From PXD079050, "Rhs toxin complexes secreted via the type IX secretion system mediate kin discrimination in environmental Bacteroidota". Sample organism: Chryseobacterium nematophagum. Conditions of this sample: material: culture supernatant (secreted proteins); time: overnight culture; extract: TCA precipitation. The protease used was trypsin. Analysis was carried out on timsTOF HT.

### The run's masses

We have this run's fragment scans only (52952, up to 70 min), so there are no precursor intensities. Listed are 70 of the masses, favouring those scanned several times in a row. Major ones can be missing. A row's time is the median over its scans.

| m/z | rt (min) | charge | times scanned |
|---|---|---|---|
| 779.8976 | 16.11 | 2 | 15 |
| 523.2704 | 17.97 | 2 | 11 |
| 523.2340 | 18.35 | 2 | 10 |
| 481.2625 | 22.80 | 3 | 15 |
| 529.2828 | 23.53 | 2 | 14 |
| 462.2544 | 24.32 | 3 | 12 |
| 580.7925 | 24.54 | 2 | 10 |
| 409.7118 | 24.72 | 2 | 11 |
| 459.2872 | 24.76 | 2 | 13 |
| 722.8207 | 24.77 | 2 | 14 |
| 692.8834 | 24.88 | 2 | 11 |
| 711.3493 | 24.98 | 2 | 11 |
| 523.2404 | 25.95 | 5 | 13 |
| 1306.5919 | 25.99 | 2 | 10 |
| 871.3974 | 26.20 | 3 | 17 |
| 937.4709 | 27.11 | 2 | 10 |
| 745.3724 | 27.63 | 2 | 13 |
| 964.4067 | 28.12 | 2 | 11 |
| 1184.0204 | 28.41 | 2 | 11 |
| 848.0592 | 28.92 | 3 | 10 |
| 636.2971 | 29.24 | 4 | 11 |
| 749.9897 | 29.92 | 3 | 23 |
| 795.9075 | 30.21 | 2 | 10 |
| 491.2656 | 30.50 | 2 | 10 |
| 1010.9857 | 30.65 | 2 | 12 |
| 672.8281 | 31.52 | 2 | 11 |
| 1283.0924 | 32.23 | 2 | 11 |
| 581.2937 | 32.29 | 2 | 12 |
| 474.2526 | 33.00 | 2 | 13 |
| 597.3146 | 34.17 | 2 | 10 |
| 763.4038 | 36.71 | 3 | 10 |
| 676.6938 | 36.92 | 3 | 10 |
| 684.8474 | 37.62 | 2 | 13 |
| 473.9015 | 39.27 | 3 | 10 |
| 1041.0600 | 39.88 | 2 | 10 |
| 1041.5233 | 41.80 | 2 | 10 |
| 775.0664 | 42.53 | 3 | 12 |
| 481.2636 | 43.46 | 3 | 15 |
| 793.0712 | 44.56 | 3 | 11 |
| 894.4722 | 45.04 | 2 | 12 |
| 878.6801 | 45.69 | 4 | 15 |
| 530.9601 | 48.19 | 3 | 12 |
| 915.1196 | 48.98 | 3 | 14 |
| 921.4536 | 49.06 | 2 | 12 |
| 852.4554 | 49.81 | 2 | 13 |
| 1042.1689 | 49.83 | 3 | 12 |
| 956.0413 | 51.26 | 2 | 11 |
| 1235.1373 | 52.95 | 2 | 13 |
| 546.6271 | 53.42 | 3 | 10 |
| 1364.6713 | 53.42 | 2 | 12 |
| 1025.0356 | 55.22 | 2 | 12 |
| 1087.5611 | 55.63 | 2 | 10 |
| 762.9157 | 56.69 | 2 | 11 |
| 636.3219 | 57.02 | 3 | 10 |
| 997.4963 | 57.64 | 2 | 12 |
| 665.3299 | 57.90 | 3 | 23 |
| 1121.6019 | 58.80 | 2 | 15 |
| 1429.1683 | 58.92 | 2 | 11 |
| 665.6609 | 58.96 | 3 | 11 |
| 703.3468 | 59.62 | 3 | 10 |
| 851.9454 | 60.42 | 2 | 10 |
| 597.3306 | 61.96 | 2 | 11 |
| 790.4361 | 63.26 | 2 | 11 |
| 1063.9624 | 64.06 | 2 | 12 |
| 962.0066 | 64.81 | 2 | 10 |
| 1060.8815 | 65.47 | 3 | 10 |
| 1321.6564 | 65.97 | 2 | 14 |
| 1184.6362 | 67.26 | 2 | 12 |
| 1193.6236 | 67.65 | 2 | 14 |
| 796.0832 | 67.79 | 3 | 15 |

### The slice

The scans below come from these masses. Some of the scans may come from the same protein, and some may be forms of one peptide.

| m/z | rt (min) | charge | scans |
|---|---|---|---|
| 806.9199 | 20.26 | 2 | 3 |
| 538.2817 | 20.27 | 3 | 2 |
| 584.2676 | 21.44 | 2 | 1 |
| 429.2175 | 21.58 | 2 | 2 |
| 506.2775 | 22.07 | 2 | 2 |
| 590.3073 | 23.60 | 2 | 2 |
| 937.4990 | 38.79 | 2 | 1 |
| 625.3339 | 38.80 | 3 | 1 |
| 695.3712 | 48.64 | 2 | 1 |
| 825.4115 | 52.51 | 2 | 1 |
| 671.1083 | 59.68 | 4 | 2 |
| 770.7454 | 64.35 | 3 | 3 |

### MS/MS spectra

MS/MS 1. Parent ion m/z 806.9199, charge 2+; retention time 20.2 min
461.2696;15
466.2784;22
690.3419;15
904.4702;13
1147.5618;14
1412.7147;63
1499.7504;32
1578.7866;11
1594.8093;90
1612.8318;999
Potential peptides:
1. ISHKNETLNDLNSK	high, 90%
Explained peaks: {"461.2696": "y4", "690.3419": "y6 +ND", "904.4702": "y8 +TL", "1147.5618": "y10 +NE", "1412.7147": "y12 +HK", "1499.7504": "y13 +S", "466.2784": "b4", "1612.8318": "prec"}

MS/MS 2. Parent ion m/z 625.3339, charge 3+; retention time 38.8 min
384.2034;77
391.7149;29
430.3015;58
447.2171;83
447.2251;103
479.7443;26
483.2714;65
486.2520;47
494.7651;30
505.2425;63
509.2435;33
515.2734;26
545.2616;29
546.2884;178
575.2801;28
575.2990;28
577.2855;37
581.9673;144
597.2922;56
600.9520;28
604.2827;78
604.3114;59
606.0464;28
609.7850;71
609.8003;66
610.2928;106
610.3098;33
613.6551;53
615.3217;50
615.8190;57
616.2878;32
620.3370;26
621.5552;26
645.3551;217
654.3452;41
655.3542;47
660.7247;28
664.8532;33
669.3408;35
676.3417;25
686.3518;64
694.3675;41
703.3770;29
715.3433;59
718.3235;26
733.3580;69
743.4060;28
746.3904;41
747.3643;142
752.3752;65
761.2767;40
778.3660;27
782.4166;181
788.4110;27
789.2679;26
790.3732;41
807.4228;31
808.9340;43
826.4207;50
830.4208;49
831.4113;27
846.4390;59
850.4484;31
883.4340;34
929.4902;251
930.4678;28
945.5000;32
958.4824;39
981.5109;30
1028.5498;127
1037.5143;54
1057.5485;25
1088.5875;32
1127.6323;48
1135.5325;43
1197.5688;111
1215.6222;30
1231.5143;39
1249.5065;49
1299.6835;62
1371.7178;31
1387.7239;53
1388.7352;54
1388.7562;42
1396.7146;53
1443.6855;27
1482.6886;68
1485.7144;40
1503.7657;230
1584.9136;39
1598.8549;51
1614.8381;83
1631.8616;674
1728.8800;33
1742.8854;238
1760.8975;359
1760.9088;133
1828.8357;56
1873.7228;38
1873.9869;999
Potential peptides:
1. IEKDNFVVFHVVGENK	very high, 99%
Explained peaks: {"447.2171": "y4", "546.2884": "y5 +V", "645.3551": "y6 +V", "782.4166": "y7 +H", "391.7149": "y7^2", "929.4902": "y8 +F", "1028.5498": "y9 +V", "1127.6323": "y10 +V", "1388.7352": "y12 +NF", "1503.7657": "y13 +D", "752.3752": "y13^2", "1631.8616": "y14 +K", "1760.8975": "y15 +E", "486.2520": "b4", "747.3643": "b6 +NF", "846.4390": "b7 +V", "945.5000": "b8 +V", "615.3217": "b10^2 +FH", "664.8532": "b11^2 +V", "807.4228": "b14^2 +VGE", "1371.7178": "y12-NH3", "686.3518": "y12-NH3^2", "1614.8381": "y14-NH3", "1742.8854": "y15-H2O", "1873.9869": "prec", "384.2034": "VFH internal", "483.2714": "VVFH internal", "505.2425": "KDNF internal", "615.8190": "b10^2+i"}

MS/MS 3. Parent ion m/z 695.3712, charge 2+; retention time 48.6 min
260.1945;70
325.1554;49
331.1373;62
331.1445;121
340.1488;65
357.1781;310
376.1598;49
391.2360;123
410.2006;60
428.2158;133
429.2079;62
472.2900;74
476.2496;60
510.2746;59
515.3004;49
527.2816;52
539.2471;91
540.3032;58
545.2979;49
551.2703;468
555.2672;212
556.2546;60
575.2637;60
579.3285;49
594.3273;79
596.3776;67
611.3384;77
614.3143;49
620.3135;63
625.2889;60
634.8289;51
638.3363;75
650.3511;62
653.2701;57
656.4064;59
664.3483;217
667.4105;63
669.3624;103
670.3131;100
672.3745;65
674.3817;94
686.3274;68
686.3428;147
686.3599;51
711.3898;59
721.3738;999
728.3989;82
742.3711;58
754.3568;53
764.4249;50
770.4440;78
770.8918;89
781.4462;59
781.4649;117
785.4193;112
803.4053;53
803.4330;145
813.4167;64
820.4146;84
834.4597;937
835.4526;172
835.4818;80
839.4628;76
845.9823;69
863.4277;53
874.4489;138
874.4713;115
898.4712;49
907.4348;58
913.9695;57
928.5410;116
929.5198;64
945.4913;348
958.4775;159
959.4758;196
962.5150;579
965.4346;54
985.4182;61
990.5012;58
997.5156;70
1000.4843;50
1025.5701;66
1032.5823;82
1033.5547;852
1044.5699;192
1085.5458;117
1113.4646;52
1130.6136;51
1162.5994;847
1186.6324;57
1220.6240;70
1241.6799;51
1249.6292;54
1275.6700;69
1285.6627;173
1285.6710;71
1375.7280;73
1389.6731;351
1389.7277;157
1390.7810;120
Potential peptides:
1. NLEAQLGIC[Carbamidomethyl]MLK	very high, 99%
Explained peaks: {"260.1945": "y2 +LK", "391.2360": "y3 +M", "551.2703": "y4 +C[Carbamidomethyl]", "664.3483": "y5 +I", "721.3738": "y6 +G", "834.4597": "y7 +L", "962.5150": "y8 +Q", "1033.5547": "y9 +A", "1162.5994": "y10 +E", "1275.6700": "y11 +L", "638.3363": "y11^2", "357.1781": "b3 +NLE", "428.2158": "b4 +A", "669.3624": "b6 +QL", "839.4628": "b8 +GI", "945.4913": "y8-NH3", "340.1488": "b3-NH3", "410.2006": "b4-H2O", "539.2471": "b5-NH3", "686.3599": "prec-H2O^2", "1389.7277": "prec", "331.1445": "GIC[Carbamidomethyl] internal"}
Probable co-eluting peptide: KAPVTVANFIGLAEGKIDNK (3+), giving b6 596.3776, b7 667.4105, y6 674.3817, y10 1044.5699

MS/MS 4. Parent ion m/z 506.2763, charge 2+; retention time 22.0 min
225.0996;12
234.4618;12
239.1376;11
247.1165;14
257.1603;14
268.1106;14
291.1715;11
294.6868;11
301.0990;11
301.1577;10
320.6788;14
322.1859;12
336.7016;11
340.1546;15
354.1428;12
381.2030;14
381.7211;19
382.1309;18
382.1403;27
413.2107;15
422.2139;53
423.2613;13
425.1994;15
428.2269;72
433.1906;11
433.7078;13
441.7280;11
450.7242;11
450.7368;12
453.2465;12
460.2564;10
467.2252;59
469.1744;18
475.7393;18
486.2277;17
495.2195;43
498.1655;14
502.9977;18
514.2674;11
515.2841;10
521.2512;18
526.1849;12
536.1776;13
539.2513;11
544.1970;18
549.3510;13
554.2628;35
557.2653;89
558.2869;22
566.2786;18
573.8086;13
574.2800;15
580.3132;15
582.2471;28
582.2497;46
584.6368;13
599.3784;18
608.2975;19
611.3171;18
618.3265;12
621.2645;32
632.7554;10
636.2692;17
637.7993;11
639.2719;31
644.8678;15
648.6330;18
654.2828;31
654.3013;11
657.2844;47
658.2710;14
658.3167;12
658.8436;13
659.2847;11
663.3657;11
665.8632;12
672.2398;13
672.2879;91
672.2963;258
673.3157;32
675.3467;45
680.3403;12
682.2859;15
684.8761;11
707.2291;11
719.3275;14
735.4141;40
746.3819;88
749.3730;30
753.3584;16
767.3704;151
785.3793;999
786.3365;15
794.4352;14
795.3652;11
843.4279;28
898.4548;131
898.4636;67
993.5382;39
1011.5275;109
Potential peptides:
1. IIIDEHSGK	very high, 99%
Explained peaks: {"428.2269": "y4", "557.2653": "y5 +E", "672.2963": "y6 +D", "785.3793": "y7 +I", "898.4636": "y8 +I", "539.2513": "y5-H2O", "654.2828": "y6-H2O", "767.3704": "y7-H2O", "225.0996": "HS internal", "354.1428": "EHS internal", "495.2195": "IDEH internal"}

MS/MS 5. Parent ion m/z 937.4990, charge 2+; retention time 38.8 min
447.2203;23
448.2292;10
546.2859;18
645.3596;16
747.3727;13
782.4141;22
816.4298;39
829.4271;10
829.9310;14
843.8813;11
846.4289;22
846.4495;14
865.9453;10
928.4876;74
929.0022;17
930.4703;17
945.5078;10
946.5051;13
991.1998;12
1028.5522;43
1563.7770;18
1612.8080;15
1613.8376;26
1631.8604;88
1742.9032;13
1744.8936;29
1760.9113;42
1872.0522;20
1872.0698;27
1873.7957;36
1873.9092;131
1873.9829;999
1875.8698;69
The same neutral mass as scan 2, at another charge and at about the same time. Recurring here: scan 2's b8, y4, y5, y6, y7, y9, y14 and y15.
Potential peptides:
1. IEKDNFVVFHVVGENK	very high, 99%
Explained peaks: {"447.2203": "y4", "546.2859": "y5 +V", "645.3596": "y6 +V", "782.4141": "y7 +H", "1028.5522": "y9 +VF", "1631.8604": "y14", "816.4298": "y14^2", "1760.9113": "y15 +E", "747.3727": "b6", "846.4289": "b7 +V", "945.5078": "b8 +V", "1613.8376": "b14", "1742.9032": "y15-H2O", "928.4876": "prec-H2O^2", "1873.9829": "prec", "946.5051": "b8+i"}

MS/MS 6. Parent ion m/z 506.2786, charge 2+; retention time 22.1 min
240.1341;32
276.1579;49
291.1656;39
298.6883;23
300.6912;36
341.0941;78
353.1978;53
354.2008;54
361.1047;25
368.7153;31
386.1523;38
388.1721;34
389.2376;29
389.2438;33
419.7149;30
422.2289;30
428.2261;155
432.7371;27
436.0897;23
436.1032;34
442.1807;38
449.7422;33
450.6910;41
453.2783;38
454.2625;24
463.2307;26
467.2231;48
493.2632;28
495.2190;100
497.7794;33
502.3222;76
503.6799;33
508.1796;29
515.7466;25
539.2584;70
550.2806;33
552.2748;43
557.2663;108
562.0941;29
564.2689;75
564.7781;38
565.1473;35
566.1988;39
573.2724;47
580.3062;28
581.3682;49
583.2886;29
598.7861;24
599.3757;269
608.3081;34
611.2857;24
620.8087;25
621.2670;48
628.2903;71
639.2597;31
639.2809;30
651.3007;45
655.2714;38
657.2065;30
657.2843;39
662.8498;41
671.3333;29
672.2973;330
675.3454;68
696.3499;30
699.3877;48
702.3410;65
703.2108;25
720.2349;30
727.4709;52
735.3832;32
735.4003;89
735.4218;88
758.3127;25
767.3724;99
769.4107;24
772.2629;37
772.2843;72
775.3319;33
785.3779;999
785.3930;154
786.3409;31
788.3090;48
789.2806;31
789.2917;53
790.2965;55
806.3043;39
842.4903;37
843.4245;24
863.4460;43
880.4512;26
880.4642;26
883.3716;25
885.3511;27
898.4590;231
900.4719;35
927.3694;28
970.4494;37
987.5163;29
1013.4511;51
Same precursor as scan 4 and at about the same time. Shared peaks include scan 4's y4, y5, y6, y7 and y8.
Potential peptides:
1. IIIDEHSGK	very high, 99%
Explained peaks: {"291.1656": "y3 +SGK", "428.2261": "y4 +H", "557.2663": "y5 +E", "672.2973": "y6 +D", "785.3779": "y7 +I", "898.4590": "y8 +I", "449.7422": "y8^2", "539.2584": "y5-H2O", "655.2714": "y6-NH3", "767.3724": "y7-H2O", "880.4512": "y8-H2O", "495.2190": "IDEH internal"}

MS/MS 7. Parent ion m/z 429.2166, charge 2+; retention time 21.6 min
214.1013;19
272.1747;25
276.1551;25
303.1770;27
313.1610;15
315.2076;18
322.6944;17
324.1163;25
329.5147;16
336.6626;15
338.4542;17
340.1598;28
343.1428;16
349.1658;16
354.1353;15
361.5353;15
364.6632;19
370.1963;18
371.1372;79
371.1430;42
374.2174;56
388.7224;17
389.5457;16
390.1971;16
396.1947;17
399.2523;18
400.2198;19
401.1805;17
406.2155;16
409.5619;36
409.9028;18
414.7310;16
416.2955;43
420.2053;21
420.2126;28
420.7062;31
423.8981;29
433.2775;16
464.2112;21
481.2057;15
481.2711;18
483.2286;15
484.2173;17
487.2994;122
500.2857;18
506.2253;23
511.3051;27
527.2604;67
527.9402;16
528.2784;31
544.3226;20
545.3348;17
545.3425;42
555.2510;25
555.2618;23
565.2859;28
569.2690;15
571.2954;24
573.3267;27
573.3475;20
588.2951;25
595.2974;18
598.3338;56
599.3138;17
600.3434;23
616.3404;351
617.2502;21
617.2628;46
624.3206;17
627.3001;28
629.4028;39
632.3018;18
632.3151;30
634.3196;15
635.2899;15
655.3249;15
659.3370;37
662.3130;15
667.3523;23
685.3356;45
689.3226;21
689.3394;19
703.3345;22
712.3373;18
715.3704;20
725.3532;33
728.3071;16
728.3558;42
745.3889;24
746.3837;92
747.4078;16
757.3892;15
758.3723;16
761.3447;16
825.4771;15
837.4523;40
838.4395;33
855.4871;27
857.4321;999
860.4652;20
Potential peptides: unassigned

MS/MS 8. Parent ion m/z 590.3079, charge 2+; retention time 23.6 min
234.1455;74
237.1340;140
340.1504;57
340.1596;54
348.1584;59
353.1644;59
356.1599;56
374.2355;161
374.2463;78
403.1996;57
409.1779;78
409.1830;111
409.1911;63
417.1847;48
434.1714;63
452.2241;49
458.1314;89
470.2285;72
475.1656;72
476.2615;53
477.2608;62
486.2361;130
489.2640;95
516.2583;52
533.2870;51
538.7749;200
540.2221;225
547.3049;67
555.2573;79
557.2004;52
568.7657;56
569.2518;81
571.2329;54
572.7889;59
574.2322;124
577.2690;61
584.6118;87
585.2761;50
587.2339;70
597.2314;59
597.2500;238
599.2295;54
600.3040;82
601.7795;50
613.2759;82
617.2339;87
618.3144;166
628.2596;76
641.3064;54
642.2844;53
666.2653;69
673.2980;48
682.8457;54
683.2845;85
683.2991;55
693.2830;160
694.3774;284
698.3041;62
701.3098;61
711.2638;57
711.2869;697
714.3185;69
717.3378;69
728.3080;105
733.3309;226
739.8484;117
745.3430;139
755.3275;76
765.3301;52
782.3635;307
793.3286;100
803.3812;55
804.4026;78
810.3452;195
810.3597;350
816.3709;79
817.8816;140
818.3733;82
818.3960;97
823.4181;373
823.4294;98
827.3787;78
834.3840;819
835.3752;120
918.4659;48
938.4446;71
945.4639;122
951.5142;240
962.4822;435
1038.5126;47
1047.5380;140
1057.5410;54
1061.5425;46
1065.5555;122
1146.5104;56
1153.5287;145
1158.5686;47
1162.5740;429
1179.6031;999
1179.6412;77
Potential peptides:
1. NNKEFEALSK	high, 90%
Explained peaks: {"234.1455": "y2 +SK", "547.3049": "y5 +EAL", "694.3774": "y6 +F", "823.4181": "y7 +E", "951.5142": "y8 +K", "476.2615": "y8^2", "1065.5555": "y9 +N", "533.2870": "y9^2", "486.2361": "b4", "1047.5380": "y9-H2O", "340.1596": "b3-NH3", "1179.6031": "prec"}

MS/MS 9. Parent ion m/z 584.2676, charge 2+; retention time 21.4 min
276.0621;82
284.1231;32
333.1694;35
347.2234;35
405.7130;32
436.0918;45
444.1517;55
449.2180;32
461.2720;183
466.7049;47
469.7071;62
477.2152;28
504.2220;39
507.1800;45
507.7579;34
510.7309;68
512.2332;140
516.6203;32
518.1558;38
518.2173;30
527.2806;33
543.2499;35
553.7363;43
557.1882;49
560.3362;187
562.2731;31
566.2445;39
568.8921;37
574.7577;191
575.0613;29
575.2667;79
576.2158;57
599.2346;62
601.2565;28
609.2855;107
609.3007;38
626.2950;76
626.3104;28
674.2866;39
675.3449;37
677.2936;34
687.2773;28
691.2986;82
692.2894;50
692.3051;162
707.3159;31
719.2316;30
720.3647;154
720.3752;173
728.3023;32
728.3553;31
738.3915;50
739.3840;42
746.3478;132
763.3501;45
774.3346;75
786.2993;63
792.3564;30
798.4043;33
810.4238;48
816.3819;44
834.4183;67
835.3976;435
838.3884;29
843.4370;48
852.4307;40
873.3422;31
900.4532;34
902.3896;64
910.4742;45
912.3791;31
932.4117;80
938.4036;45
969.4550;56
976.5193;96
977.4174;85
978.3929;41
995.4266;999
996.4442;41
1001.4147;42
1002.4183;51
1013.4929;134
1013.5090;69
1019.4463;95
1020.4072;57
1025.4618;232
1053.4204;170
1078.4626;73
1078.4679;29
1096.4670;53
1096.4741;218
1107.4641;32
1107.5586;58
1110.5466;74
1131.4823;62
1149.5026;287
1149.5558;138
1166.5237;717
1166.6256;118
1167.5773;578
Potential peptides:
1. ATC[Carbamidomethyl]DC[Carbamidomethyl]VNSIK	very high, 99%
Explained peaks: {"347.2234": "y3 +SIK", "461.2720": "y4 +N", "560.3362": "y5 +V", "720.3752": "y6 +C[Carbamidomethyl]", "835.3976": "y7 +D", "995.4266": "y8 +C[Carbamidomethyl]", "1096.4741": "y9 +T", "977.4174": "y8-H2O", "978.3929": "y8-NH3", "1078.4679": "y9-H2O", "436.0918": "C[Carbamidomethyl]DC[Carbamidomethyl] internal"}

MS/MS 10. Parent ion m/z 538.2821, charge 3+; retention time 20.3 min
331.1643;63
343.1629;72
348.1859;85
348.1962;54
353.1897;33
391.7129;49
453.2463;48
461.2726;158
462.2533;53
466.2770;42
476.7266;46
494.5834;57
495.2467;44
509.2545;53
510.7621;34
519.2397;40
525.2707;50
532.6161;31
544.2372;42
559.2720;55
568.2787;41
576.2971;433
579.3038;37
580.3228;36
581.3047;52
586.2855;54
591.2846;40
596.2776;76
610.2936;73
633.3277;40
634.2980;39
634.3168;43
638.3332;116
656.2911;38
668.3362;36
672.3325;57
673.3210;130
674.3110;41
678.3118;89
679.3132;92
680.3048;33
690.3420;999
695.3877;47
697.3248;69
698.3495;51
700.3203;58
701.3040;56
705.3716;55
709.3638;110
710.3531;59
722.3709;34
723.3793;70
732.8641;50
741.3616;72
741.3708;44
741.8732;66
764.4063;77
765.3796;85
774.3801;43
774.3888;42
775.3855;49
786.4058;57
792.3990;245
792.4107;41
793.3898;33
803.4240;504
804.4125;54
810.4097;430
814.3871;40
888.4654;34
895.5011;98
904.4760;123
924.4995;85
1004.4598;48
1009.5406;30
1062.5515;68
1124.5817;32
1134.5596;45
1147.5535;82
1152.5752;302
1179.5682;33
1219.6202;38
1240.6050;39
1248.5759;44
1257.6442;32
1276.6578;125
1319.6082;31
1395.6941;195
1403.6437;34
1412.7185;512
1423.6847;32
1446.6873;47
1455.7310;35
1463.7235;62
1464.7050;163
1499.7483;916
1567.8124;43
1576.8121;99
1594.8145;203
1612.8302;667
Same neutral mass as scan 1, in a different charge state and at about the same time. Recurring here: that scan's b4, y4, y6, y8, y10, y12 and y13.
Potential peptides:
1. ISHKNETLNDLNSK	very high, 99%
Explained peaks: {"348.1859": "y3 +NSK", "461.2726": "y4 +L", "576.2971": "y5 +D", "690.3420": "y6 +N", "803.4240": "y7 +L", "904.4760": "y8 +T", "1147.5535": "y10 +NE", "638.3332": "y11^2 +K", "1412.7185": "y12 +H", "1499.7483": "y13 +S", "466.2770": "b4", "580.3228": "b5 +N", "709.3638": "b6 +E", "810.4097": "b7 +T", "462.2533": "b8^2 +L", "1152.5752": "b10 +ND", "633.3277": "b11^2 +L", "331.1643": "y3-NH3", "559.2720": "y5-NH3", "672.3325": "y6-H2O", "673.3210": "y6-NH3", "786.4058": "y7-NH3", "1257.6442": "y11-H2O", "1395.6941": "y12-NH3", "698.3495": "y12-NH3^2", "741.3708": "y13-H2O^2", "741.8732": "y13-NH3^2", "792.3990": "b7-H2O", "793.3898": "b7-NH3", "453.2463": "b8-H2O^2", "510.7621": "b9-NH3^2", "1134.5596": "b10-H2O", "568.2787": "b10-NH3^2", "532.6161": "prec-NH3^3", "1612.8302": "prec", "343.1629": "LND internal"}

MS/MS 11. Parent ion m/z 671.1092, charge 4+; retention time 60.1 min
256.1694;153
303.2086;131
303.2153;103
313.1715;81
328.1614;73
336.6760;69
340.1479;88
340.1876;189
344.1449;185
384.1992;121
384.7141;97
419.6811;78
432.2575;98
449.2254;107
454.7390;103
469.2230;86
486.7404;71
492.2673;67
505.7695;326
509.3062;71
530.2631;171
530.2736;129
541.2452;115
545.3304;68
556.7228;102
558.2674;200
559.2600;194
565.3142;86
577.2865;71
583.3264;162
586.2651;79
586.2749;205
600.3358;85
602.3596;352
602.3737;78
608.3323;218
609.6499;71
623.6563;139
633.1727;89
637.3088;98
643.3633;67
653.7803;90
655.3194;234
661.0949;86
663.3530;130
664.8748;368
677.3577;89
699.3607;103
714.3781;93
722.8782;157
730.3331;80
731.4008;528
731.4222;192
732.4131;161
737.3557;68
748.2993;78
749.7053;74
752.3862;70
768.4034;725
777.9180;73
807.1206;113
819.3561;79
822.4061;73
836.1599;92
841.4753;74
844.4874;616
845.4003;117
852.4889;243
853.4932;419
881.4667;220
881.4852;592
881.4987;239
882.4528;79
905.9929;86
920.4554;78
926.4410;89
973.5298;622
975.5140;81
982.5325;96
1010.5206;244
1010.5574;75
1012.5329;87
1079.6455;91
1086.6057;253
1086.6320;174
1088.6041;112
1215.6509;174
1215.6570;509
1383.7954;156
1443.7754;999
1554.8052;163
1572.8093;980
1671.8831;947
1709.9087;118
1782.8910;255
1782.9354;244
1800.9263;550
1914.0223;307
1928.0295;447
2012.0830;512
Potential peptides:
1. NTRGELPIEVEDLEIEIEGLEKR	moderate, 80%
2. NTRGEPLIEVEDLEIEIEGLEKR	very low, 20%
These differ by one swap of neighbours.
Explained peaks (first sequence): {"303.2153": "y2 +KR", "432.2575": "y3 +E", "545.3304": "y4 +L", "602.3596": "y5 +G", "731.4008": "y6 +E", "844.4874": "y7 +I", "973.5298": "y8 +E", "1086.6057": "y9 +I", "1215.6570": "y10 +E", "608.3323": "y10^2", "664.8748": "y11^2 +L", "1443.7754": "y12 +D", "1572.8093": "y13 +E", "1671.8831": "y14 +V", "1800.9263": "y15 +E", "1914.0223": "y16 +I", "558.2674": "b5", "768.4034": "b7 +LP", "881.4852": "b8 +I", "1010.5206": "b9 +E", "505.7695": "b9^2", "714.3781": "y6-NH3", "1554.8052": "y13-H2O", "777.9180": "y13-H2O^2", "1782.8910": "y15-H2O", "541.2452": "b5-NH3", "853.4932": "a8", "982.5325": "a9", "340.1876": "ELP internal", "344.1449": "VED internal"}

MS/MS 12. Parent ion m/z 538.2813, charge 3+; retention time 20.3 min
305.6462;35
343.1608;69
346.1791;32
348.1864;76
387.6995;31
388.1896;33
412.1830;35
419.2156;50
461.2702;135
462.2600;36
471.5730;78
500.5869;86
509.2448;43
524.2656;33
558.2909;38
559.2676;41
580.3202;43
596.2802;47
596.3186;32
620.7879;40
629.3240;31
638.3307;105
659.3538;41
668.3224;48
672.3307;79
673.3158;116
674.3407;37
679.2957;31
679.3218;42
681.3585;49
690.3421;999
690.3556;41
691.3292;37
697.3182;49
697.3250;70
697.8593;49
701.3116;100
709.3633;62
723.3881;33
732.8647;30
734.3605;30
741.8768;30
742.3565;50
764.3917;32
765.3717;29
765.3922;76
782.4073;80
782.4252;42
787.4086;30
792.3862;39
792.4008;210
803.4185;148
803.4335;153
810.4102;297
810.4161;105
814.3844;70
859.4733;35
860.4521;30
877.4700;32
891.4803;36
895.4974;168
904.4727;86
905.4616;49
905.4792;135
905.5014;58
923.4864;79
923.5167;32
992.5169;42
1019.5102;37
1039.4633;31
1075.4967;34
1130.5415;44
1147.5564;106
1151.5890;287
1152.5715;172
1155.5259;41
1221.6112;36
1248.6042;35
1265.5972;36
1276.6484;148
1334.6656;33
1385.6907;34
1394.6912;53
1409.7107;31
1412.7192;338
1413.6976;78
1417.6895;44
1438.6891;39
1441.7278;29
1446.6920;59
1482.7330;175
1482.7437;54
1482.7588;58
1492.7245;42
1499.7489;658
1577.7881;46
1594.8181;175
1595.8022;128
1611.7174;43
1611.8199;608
Same precursor as scan 10 and at about the same time. Recurring here: scan 10's y4, y6, y7, y8, y10, y11^2, y12 and y13.
Potential peptides:
1. ISHKNETLNDLNSK	very high, 99%
Explained peaks: {"348.1864": "y3 +NSK", "461.2702": "y4 +L", "690.3421": "y6 +ND", "803.4185": "y7 +L", "904.4727": "y8 +T", "1147.5564": "y10 +NE", "638.3307": "y11^2 +K", "1412.7192": "y12 +H", "471.5730": "y12^3", "1499.7489": "y13 +S", "500.5869": "y13^3", "580.3202": "b5", "709.3633": "b6 +E", "810.4102": "b7 +T", "923.4864": "b8 +L", "462.2600": "b8^2", "1152.5715": "b10 +ND", "690.3556": "b12^2 +LN", "558.2909": "y5-H2O", "559.2676": "y5-NH3", "672.3307": "y6-H2O", "673.3158": "y6-NH3", "1130.5415": "y10-NH3", "629.3240": "y11-H2O^2", "1394.6912": "y12-H2O", "697.8593": "y12-H2O^2", "1482.7330": "y13-NH3", "741.8768": "y13-NH3^2", "346.1791": "b6-H2O^2", "792.4008": "b7-H2O", "905.4792": "b8-H2O", "1019.5102": "b9-H2O", "1248.6042": "b11-NH3", "895.4974": "a8", "343.1608": "LND internal", "509.2448": "HKNE internal"}

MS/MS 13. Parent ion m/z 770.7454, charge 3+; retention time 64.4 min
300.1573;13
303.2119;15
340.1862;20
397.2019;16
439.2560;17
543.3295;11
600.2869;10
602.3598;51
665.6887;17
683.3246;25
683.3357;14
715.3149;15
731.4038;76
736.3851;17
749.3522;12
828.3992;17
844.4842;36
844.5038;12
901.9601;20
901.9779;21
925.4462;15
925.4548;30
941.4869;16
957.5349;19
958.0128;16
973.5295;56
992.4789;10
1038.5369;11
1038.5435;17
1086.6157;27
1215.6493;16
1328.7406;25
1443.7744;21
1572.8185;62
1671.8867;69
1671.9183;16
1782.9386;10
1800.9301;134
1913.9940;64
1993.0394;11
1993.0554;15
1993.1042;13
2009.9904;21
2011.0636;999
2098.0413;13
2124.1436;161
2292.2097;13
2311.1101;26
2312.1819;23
Potential peptides:
1. GELPIEVEDLEIEIEGLEKR	very high, 99%
Explained peaks: {"303.2119": "y2 +KR", "602.3598": "y5 +GLE", "731.4038": "y6 +E", "844.4842": "y7 +I", "973.5295": "y8 +E", "1086.6157": "y9 +I", "1215.6493": "y10 +E", "1328.7406": "y11 +L", "1443.7744": "y12 +D", "1572.8185": "y13 +E", "1671.8867": "y14 +V", "1800.9301": "y15 +E", "1913.9940": "y16 +I", "2011.0636": "y17 +P", "2124.1436": "y18 +L", "300.1573": "b3 +GEL", "397.2019": "b4 +P", "1782.9386": "y15-H2O", "1993.0554": "y17-H2O", "340.1862": "ELP internal", "439.2560": "PIEV internal", "683.3246": "PIEVED internal"}

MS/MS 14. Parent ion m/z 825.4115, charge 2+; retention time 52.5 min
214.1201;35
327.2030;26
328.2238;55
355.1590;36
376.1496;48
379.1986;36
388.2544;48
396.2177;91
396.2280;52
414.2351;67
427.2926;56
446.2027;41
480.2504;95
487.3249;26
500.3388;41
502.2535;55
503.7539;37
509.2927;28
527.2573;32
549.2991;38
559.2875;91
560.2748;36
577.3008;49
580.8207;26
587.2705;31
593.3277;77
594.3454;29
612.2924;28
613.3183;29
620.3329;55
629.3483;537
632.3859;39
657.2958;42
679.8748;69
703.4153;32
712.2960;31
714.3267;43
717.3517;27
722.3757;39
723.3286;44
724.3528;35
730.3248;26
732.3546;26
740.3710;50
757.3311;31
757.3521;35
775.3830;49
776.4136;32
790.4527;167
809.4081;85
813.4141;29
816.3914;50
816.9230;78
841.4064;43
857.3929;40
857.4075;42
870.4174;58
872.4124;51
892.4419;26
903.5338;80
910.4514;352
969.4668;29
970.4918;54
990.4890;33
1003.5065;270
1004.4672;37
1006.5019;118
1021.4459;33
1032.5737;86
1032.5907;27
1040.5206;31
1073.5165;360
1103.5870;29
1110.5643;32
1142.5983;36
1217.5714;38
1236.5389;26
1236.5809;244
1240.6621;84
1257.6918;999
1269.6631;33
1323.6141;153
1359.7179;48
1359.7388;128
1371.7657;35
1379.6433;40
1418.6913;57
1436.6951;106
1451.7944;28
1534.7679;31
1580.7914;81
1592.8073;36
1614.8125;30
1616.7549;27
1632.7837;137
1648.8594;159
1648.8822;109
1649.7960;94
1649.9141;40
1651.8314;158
Potential peptides:
1. VNISYYTSEIFDAK	very high, 99%
Explained peaks: {"480.2504": "y4", "593.3277": "y5 +I", "722.3757": "y6 +E", "809.4081": "y7 +S", "910.4514": "y8 +T", "1073.5165": "y9 +Y", "1236.5809": "y10 +Y", "1323.6141": "y11 +S", "1436.6951": "y12 +I", "214.1201": "b2 +VN", "327.2030": "b3 +I", "414.2351": "b4 +S", "577.3008": "b5 +Y", "740.3710": "b6 +Y", "841.4064": "b7 +T", "892.4419": "y8-H2O", "1418.6913": "y12-H2O", "396.2280": "b4-H2O", "559.2875": "b5-H2O", "560.2748": "b5-NH3", "723.3286": "b6-NH3", "813.4141": "a7", "816.3914": "prec-H2O^2"}
Probable co-eluting peptide: EYTPQEISAMILQK (2+), giving y3 388.2544, y5 632.3859, y6 703.4153, y7 790.4527, y8 903.5338, y9 1032.5737, y11 1257.6918

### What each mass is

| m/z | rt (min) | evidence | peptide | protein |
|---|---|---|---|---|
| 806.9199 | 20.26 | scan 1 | ISHKNETLNDLNSK | Zinc ribbon domain protein (A0A3M7TI79) |
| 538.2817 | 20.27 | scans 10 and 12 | ISHKNETLNDLNSK | Zinc ribbon domain protein (A0A3M7TI79) |
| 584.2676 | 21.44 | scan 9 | ATC[Carbamidomethyl]DC[Carbamidomethyl]VNSIK | Uncharacterized protein (A0A3M7THZ0) |
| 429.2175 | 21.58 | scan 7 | no label | - |
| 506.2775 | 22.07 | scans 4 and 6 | IIIDEHSGK | Zinc ribbon domain protein (A0A3M7TI79) |
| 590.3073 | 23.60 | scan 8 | NNKEFEALSK | Zinc ribbon domain protein (A0A3M7TI79) |
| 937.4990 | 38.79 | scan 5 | IEKDNFVVFHVVGENK | Uncharacterized protein (A0A3M7THZ0) |
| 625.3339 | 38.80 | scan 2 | IEKDNFVVFHVVGENK | Uncharacterized protein (A0A3M7THZ0) |
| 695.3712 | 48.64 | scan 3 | NLEAQLGIC[Carbamidomethyl]MLK | Uncharacterized protein (A0A3M7THZ0) |
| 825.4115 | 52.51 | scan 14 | VNISYYTSEIFDAK | Uncharacterized protein (A0A3M7THZ0) |
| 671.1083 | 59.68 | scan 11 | NTRGELPIEVEDLEIEIEGLEKR (uncertain) | Zinc ribbon domain protein (A0A3M7TI79), if the peptide is right |
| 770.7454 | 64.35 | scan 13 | GELPIEVEDLEIEIEGLEKR | Zinc ribbon domain protein (A0A3M7TI79) |

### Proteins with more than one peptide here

- Scans 1, 4, 6, 8, 10, 12 and 13: 4 peptides of Zinc ribbon domain protein (D1631_13110, A0A3M7TI79). These scans cover residues 34-53, 94-103, 126-139 and 229-237 of its 258 residues. Scan 11 may belong here too.
- Scans 2, 3, 5, 9 and 14: 4 peptides of Uncharacterized protein (D1631_12600, A0A3M7THZ0). These scans cover residues 29-38, 46-57, 130-145 and 174-187 of its 203 residues.